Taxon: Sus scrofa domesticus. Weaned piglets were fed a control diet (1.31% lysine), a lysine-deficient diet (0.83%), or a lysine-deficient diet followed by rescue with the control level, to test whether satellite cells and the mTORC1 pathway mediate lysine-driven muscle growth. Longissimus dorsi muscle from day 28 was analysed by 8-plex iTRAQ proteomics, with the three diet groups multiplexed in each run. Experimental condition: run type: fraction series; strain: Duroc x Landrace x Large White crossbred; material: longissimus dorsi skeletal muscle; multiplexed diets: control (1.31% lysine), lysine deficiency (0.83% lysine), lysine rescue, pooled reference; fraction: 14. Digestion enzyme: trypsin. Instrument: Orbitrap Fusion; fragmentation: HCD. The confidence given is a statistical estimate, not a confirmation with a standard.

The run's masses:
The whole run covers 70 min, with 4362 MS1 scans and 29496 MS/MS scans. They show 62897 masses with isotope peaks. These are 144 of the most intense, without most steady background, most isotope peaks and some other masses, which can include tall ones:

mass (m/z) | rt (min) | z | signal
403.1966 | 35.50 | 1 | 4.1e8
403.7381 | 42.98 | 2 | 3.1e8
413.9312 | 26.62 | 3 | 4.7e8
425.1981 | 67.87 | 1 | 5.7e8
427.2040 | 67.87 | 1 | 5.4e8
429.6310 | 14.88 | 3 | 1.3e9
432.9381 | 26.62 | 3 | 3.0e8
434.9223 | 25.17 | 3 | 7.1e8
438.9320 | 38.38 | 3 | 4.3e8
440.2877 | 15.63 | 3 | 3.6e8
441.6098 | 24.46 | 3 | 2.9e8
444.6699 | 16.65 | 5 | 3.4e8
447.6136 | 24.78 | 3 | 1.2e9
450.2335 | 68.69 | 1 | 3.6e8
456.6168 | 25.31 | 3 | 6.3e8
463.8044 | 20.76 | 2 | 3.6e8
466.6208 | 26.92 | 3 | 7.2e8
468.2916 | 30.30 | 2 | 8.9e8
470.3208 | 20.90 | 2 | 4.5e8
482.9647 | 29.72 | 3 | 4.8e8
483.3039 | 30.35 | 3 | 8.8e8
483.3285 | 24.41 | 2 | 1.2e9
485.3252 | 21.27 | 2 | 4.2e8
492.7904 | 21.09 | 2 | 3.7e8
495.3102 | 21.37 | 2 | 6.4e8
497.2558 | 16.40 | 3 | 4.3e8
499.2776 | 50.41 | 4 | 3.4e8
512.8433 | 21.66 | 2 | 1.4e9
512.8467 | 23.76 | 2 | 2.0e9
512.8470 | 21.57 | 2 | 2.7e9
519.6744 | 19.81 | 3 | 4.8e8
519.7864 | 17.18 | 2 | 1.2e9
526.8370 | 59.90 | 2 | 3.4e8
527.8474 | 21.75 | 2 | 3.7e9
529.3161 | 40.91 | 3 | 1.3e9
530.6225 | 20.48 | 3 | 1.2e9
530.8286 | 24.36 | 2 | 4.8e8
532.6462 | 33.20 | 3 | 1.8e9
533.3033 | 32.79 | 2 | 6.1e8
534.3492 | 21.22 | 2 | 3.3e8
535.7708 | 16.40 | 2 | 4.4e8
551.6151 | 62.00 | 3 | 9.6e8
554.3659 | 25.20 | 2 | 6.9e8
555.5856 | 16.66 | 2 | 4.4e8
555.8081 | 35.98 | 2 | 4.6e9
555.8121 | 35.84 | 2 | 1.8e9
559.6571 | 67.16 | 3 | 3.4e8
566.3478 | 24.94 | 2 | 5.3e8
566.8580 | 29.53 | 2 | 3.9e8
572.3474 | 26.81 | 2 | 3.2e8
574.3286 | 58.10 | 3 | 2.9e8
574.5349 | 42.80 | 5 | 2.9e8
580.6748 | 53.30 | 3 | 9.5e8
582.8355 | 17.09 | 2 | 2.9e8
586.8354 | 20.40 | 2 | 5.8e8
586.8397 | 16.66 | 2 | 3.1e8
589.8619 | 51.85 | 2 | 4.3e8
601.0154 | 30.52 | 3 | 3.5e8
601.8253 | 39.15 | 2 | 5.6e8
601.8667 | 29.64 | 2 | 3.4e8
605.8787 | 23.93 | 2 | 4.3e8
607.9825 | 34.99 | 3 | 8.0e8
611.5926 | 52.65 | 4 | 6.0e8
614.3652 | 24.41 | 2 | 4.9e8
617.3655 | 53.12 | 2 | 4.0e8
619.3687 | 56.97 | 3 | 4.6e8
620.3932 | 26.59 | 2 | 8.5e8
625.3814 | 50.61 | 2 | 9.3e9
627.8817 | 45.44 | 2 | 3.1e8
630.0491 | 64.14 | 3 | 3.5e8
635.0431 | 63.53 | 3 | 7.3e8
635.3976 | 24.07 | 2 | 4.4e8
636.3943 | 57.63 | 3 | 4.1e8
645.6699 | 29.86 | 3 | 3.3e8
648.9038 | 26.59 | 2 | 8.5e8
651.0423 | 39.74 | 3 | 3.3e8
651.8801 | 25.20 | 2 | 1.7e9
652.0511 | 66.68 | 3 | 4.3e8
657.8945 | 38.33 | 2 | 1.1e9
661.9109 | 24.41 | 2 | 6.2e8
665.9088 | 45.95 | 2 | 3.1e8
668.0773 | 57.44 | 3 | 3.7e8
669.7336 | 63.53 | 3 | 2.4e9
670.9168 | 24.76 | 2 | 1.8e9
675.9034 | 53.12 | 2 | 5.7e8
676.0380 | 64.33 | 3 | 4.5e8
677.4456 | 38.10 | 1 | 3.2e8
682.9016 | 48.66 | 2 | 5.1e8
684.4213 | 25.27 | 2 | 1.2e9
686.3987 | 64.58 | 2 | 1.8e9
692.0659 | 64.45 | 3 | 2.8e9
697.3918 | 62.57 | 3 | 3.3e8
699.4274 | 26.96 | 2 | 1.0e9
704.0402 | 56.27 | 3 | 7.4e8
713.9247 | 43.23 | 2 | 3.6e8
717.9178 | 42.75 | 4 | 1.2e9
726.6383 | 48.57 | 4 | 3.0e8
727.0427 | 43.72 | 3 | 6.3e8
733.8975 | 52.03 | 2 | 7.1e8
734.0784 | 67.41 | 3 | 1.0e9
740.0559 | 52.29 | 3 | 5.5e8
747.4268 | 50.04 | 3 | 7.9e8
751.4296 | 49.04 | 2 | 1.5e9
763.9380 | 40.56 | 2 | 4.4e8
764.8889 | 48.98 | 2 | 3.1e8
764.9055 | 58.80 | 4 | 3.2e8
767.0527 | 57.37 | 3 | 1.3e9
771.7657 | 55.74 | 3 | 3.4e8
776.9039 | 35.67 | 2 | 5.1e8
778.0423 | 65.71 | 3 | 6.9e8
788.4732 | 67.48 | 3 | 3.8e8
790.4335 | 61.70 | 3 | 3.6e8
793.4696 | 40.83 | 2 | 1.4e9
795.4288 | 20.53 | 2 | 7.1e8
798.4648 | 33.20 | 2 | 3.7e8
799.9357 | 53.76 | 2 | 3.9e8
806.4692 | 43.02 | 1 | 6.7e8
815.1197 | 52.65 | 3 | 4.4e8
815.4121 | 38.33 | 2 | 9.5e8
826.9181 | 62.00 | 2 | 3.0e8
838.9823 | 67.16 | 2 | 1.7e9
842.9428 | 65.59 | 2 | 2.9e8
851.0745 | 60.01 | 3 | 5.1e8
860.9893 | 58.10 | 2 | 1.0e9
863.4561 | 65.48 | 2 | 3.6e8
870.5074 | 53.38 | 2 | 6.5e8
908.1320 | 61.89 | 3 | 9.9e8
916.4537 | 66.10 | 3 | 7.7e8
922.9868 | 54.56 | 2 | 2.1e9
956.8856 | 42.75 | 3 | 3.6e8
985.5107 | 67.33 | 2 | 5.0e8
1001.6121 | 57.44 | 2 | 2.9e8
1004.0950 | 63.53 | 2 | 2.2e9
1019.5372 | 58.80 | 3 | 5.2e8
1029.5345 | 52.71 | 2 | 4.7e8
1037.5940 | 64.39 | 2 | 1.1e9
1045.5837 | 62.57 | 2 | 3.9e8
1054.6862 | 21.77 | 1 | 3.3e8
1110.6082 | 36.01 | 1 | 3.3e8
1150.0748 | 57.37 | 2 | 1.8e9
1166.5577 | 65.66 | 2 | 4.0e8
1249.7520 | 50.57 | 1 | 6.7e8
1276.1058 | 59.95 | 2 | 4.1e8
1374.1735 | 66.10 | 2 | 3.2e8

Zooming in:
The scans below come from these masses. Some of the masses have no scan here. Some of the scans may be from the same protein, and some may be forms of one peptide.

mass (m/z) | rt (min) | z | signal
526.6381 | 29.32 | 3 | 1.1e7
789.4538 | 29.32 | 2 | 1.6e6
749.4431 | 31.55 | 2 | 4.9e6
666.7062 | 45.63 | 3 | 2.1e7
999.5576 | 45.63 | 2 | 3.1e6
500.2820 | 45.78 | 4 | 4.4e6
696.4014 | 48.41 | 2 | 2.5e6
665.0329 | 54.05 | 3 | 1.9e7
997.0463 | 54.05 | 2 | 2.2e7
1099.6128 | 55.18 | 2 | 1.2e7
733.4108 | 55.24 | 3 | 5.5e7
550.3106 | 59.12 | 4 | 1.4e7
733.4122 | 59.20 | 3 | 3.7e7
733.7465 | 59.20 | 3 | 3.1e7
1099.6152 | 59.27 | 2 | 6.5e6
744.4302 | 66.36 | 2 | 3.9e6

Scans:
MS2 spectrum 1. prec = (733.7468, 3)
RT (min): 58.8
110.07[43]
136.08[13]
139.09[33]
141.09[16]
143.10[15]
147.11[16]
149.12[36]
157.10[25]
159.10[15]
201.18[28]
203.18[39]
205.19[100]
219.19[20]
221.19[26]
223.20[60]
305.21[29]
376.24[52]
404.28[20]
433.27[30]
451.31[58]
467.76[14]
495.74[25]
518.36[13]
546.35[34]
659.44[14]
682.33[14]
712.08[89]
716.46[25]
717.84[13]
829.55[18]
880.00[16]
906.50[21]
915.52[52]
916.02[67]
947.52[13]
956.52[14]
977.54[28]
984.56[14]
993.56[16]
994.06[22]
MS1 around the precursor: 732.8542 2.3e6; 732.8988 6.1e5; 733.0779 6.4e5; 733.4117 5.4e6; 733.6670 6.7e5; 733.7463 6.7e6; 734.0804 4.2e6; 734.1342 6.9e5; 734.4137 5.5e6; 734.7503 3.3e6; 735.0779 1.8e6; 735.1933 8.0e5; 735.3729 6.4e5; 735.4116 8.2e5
Assignments: 451.31 is y1; 376.24 is b1; 433.27 is b2; 546.35 is b3; 659.44 is b4; 716.46 is b5; 829.55 is b6; 518.36 is a3; 712.08 is parent-CH4SO 3+
Peptide call: (itraq8)-AGLLGLLEEM(ox)RDEK(itraq8) with an M+1 precursor 0.99

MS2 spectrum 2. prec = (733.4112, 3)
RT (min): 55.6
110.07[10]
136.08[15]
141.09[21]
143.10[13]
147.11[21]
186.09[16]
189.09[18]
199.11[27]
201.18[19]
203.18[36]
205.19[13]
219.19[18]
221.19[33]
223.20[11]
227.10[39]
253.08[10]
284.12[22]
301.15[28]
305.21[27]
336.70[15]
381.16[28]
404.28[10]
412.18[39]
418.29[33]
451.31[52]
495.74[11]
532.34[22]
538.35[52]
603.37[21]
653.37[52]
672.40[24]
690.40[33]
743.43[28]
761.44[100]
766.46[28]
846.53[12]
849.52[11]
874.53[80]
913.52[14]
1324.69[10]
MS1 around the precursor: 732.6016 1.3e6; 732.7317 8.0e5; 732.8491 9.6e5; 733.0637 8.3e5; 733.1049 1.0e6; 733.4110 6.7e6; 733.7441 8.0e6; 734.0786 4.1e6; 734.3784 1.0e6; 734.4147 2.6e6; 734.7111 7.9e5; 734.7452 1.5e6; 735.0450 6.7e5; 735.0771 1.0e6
Assignments: 451.31 is y1; 538.35 is y2; 653.37 is y3; 766.46 is y4; 913.52 is y5; 1324.69 is y9; 418.29 is b1; 532.34 is b2; 603.37 is b3; 690.40 is b4; 761.44 is b5; 874.53 is b6; 672.40 is b4-H2O; 743.43 is b5-H2O; 846.53 is a6; 186.09 is internal NA; 199.11 is internal PE-CO; 227.10 is internal PE; 284.12 is internal PEG; 412.18 is internal PEGQ
Peptide call: (itraq8)-LNASAIPEGQFIDSK(itraq8) 0.99

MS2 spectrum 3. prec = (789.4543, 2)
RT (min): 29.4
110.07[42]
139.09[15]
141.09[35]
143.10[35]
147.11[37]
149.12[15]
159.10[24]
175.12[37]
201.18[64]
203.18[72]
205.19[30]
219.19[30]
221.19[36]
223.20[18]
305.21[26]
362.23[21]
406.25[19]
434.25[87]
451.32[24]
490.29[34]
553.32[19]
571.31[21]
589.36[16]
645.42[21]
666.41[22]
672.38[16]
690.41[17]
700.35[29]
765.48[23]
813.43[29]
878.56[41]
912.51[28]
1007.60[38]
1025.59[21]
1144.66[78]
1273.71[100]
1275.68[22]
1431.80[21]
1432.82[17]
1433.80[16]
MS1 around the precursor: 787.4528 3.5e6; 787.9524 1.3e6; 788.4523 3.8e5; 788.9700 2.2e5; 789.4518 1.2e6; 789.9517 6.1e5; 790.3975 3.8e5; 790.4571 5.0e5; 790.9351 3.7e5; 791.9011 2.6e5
Assignments: 175.12 is y1; 553.32 is y4; 666.41 is y5; 765.48 is y6; 878.56 is y7; 1007.60 is y8; 1144.66 is y9; 434.25 is b1; 571.31 is b2; 700.35 is b3; 813.43 is b4; 912.51 is b5; 1025.59 is b6; 1273.71 is b8-NH3; 406.25 is a1; 110.07 is Imm-H
Peptide call: (itraq8)-EHELVLHQLR 0.99

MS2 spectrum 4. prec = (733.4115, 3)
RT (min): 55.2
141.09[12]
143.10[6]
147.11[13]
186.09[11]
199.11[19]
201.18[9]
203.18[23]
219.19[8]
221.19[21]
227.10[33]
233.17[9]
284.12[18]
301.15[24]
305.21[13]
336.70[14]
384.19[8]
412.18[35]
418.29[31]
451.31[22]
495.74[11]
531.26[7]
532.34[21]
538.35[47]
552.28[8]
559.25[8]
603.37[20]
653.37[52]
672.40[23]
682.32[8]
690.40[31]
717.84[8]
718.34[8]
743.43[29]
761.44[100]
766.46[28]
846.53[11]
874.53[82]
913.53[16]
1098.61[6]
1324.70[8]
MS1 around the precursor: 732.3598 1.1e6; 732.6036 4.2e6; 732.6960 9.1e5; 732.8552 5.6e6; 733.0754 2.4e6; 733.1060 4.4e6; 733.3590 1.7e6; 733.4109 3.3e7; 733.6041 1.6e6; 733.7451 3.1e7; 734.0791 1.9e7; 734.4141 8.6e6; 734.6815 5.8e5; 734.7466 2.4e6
Same precursor as scan 2 and at about the same time. Shared peaks include that scan's b5, b6, y1, y2, y3, y4, y5 and y9.
Assignments: 451.31 is y1; 538.35 is y2; 653.37 is y3; 766.46 is y4; 913.53 is y5; 1098.61 is y7; 1324.70 is y9; 418.29 is b1; 532.34 is b2; 603.37 is b3; 690.40 is b4; 761.44 is b5; 874.53 is b6; 672.40 is b4-H2O; 743.43 is b5-H2O; 846.53 is a6; 186.09 is internal NA; 199.11 is internal PE-CO; 227.10 is internal PE; 284.12 is internal PEG; 412.18 is internal PEGQ
Peptide call: (itraq8)-LNASAIPEGQFIDSK(itraq8) 0.99

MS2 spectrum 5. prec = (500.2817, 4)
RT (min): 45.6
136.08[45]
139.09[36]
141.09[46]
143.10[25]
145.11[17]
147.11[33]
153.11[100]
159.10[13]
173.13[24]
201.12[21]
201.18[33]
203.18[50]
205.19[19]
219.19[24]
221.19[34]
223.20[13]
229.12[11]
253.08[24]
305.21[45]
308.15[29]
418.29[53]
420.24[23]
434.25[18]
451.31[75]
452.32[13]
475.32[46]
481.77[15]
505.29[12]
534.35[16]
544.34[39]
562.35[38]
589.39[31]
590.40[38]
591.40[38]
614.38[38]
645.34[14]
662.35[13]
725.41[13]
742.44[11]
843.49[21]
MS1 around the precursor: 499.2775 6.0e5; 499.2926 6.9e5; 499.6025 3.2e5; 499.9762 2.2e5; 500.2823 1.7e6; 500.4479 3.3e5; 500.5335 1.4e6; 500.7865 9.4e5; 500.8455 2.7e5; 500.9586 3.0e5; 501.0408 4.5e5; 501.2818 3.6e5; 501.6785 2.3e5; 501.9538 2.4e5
Assignments: 451.31 is y1; 614.38 is y2; 742.44 is y3; 843.49 is y4; 662.35 is y8 2+; 418.29 is b1; 475.32 is b2; 562.35 is b3; 725.41 is y3-NH3; 481.77 is y5-H2O 2+; 544.34 is b3-H2O; 534.35 is a3; 136.08 is Imm-Y
Peptide call: (itraq8)-LGSIDIDHTQYK(itraq8) 0.99

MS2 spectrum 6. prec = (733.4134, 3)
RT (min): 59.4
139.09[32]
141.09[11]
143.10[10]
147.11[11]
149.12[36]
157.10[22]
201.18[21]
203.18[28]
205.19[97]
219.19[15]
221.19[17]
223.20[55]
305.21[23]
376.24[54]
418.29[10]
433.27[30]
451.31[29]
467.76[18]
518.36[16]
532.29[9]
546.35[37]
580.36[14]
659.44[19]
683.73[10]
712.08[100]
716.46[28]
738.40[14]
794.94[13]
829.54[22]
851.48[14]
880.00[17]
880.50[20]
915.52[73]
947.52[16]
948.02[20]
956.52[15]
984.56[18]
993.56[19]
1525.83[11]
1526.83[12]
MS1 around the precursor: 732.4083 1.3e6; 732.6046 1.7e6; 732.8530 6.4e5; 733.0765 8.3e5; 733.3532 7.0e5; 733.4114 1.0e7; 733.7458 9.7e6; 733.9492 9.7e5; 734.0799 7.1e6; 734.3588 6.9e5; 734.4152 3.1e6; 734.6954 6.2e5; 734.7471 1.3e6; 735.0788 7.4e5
Assignments: 451.31 is y1; 580.36 is y2; 851.48 is y4; 376.24 is b1; 433.27 is b2; 546.35 is b3; 659.44 is b4; 716.46 is b5; 829.54 is b6; 518.36 is a3; 712.08 is parent-CH4SO 3+
Peptide call: (itraq8)-AGLLGLLEEM(ox)RDEK(itraq8) 0.99

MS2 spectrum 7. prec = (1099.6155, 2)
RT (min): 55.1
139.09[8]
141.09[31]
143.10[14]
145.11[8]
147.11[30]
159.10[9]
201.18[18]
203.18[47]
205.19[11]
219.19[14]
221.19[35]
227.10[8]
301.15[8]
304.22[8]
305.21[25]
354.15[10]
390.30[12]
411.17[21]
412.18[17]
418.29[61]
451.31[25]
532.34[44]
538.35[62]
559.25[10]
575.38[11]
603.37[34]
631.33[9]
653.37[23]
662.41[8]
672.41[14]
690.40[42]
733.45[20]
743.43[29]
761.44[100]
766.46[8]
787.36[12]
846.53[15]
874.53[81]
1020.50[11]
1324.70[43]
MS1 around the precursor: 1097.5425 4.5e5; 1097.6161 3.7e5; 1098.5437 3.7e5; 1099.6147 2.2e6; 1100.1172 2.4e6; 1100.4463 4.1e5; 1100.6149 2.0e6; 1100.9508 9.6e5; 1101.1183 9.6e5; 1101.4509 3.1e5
Same neutral mass as scan 4, in a different charge state and at about the same time. Recurring here: that scan's b4, b5, b6, y1, y2, y3, y4 and y9.
Assignments: 451.31 is y1; 538.35 is y2; 653.37 is y3; 766.46 is y4; 1324.70 is y9; 418.29 is b1; 532.34 is b2; 603.37 is b3; 690.40 is b4; 761.44 is b5; 874.53 is b6; 743.43 is b5-H2O; 390.30 is a1; 575.38 is a3; 662.41 is a4; 733.45 is a5; 846.53 is a6; 227.10 is internal PE; 412.18 is internal PEGQ; 559.25 is internal PEGQF
Peptide call: (itraq8)-LNASAIPEGQFIDSK(itraq8) 0.99

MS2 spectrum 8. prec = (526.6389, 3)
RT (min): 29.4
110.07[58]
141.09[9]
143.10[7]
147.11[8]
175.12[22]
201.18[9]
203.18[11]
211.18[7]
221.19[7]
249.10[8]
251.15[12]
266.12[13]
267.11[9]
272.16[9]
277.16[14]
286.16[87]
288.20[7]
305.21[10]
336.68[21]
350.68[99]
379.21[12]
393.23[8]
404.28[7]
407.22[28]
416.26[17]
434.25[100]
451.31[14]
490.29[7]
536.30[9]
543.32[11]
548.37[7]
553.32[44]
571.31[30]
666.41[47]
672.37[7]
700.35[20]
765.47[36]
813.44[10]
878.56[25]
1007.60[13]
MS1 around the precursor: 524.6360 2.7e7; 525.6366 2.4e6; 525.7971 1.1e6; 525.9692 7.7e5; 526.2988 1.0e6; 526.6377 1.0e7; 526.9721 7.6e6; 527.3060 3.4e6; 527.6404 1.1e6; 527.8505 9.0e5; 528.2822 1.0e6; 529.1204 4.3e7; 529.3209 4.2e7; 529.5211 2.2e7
Same neutral mass as scan 3, at another charge and at about the same time. The peaks in common include that scan's b3, b4, y1, y4, y5, y6, y7 and y8.
Assignments: 175.12 is y1; 288.20 is y2; 416.26 is y3; 553.32 is y4; 277.16 is y4 2+; 666.41 is y5; 765.47 is y6; 878.56 is y7; 1007.60 is y8; 434.25 is b1; 571.31 is b2; 286.16 is b2 2+; 700.35 is b3; 350.68 is b3 2+; 813.44 is b4; 407.22 is b4 2+; 536.30 is y4-NH3; 543.32 is a2; 672.37 is a3; 249.10 is internal HE-H2O; 251.15 is internal LH; 266.12 is internal HQ; 267.11 is internal HE; 379.21 is internal LHQ; 110.07 is Imm-H
Peptide call: (itraq8)-EHELVLHQLR 0.99

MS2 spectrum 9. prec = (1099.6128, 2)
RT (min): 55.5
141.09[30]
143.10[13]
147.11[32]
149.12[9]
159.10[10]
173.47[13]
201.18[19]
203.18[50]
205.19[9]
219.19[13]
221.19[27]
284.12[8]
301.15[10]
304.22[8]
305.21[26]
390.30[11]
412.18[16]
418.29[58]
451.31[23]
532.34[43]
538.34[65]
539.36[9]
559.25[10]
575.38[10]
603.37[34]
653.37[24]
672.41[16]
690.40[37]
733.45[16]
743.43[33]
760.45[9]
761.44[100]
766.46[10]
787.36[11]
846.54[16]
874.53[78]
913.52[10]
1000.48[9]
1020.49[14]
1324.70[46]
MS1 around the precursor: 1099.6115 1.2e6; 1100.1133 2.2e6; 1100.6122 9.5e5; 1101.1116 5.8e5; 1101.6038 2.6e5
Same neutral mass as scan 2, in a different charge state and at about the same time. Shared peaks include that scan's b5, b6, y1, y2, y3, y4, y5 and y9.
Assignments: 451.31 is y1; 538.34 is y2; 653.37 is y3; 766.46 is y4; 913.52 is y5; 1324.70 is y9; 418.29 is b1; 532.34 is b2; 603.37 is b3; 690.40 is b4; 761.44 is b5; 874.53 is b6; 743.43 is b5-H2O; 390.30 is a1; 575.38 is a3; 733.45 is a5; 284.12 is internal PEG; 412.18 is internal PEGQ
Peptide call: (itraq8)-LNASAIPEGQFIDSK(itraq8) 0.99

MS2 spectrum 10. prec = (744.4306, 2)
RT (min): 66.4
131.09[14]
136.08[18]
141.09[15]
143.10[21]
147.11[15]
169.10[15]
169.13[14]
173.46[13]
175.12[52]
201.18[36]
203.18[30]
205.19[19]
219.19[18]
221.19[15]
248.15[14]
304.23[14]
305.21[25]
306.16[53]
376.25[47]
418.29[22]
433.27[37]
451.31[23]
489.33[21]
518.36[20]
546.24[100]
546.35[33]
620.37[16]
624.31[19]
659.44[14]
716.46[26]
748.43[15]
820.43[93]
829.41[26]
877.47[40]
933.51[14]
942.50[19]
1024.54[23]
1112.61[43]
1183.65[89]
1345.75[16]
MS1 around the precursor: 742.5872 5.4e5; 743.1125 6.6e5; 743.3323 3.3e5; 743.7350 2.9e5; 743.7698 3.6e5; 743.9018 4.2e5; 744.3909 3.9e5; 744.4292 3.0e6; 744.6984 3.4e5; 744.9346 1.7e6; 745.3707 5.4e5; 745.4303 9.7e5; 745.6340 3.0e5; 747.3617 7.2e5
Assignments: 175.12 is y1; 306.16 is y2; 546.24 is y4; 942.50 is y8; 1112.61 is y10; 376.25 is b1; 433.27 is b2; 546.35 is b3; 659.44 is b4; 716.46 is b5; 518.36 is a3
Peptide call: (itraq8)-AGLLGLLE(-h2o)EMR 0.45; else (itraq8)-AGLLGLLEE(-h2o)MR 0.45
The fragments leave the site open.

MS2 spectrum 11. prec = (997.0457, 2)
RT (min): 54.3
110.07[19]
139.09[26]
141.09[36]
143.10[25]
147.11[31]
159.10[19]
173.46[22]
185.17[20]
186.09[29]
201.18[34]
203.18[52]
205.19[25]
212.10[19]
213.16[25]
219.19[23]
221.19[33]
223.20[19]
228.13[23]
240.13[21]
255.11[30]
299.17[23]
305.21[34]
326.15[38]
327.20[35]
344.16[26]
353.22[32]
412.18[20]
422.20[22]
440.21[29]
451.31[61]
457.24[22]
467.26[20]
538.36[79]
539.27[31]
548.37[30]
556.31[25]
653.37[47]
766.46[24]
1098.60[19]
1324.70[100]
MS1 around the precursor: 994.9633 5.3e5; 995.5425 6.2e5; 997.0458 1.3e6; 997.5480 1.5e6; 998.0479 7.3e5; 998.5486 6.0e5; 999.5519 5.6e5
Compared with scan 9, this peptide measures about 205.13 Da lighter. Shared peaks include that scan's y1, y2, y3, y4 and y9. Shifted by that mass: that scan's b1 to 213.16 (b2 here), b2 to 327.20 (b3 here), b5 to 556.31 (b6 here).
Assignments: 451.31 is y1; 538.36 is y2; 653.37 is y3; 766.46 is y4; 1098.60 is y7; 1324.70 is y9; 213.16 is b2; 327.20 is b3; 556.31 is b6; 467.26 is b5-H2O; 539.27 is b6-NH3; 185.17 is a2; 299.17 is internal LNA; 344.16 is internal NASA; 412.18 is internal PEGQ
Peptide call: VLNASAIPEGQFIDSK(itraq8) 0.99

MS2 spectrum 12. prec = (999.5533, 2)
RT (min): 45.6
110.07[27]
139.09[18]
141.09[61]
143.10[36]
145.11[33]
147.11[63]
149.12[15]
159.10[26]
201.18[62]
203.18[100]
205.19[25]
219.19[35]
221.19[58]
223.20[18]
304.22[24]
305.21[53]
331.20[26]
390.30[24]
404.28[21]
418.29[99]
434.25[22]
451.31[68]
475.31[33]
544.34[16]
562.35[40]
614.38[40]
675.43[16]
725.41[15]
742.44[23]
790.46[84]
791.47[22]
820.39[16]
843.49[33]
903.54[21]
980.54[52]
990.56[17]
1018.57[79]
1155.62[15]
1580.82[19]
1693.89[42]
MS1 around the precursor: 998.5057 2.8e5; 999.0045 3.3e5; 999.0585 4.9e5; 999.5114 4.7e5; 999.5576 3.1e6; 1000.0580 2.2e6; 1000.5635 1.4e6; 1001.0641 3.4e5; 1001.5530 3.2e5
Same neutral mass as scan 5, in a different charge state and at about the same time. The peaks in common include that scan's b1, b2, b3, y1, y2, y3 and y4.
Assignments: 451.31 is y1; 614.38 is y2; 742.44 is y3; 843.49 is y4; 980.54 is y5; 1580.82 is y11; 418.29 is b1; 475.31 is b2; 562.35 is b3; 675.43 is b4; 790.46 is b5; 903.54 is b6; 1018.57 is b7; 1155.62 is b8; 725.41 is y3-NH3; 544.34 is b3-H2O; 390.30 is a1; 990.56 is parent-H2O 2+; 110.07 is Imm-H
Peptide call: (itraq8)-LGSIDIDHTQYK(itraq8) 0.99

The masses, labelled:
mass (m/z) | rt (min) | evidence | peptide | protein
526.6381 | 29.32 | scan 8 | (itraq8)-EHELVLHQLR | MYH1 (or a close relative)
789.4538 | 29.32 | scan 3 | (itraq8)-EHELVLHQLR | MYH1 (or a close relative)
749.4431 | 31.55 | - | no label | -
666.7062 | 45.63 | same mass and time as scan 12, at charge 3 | (itraq8)-LGSIDIDHTQYK(itraq8) | MYH1 (or a close relative)
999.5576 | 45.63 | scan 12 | (itraq8)-LGSIDIDHTQYK(itraq8) | MYH1 (or a close relative)
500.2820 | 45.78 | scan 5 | (itraq8)-LGSIDIDHTQYK(itraq8) | MYH1 (or a close relative)
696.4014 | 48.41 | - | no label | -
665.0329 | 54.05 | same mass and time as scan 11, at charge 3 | VLNASAIPEGQFIDSK(itraq8) | MYH1 (or a close relative)
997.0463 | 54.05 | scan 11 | VLNASAIPEGQFIDSK(itraq8) | MYH1 (or a close relative)
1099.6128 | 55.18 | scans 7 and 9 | (itraq8)-LNASAIPEGQFIDSK(itraq8) | MYH1 (or a close relative)
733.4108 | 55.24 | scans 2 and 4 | (itraq8)-LNASAIPEGQFIDSK(itraq8) | MYH1 (or a close relative)
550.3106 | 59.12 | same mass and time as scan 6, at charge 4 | (itraq8)-AGLLGLLEEM(ox)RDEK(itraq8) | MYH1
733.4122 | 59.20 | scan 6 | (itraq8)-AGLLGLLEEM(ox)RDEK(itraq8) | MYH1
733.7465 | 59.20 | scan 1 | (itraq8)-AGLLGLLEEM(ox)RDEK(itraq8) with an M+1 precursor | MYH1
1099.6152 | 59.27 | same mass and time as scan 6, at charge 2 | (itraq8)-AGLLGLLEEM(ox)RDEK(itraq8) | MYH1
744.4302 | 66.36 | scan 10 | (itraq8)-AGLLGLLE(-h2o)EMR (site uncertain) | MYH1 (or a close relative)

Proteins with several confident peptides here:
- Scans 1, 2, 3, 4, 5, 6, 7, 8, 9, 10, 11 and 12: 6 peptides of Myosin-1 (MYH1, Q9TV61). These scans cover residues 689-698, 728-743, 750-761 and 771-784 of its 1939 residues. 5 of the peptides could also come from a close relative.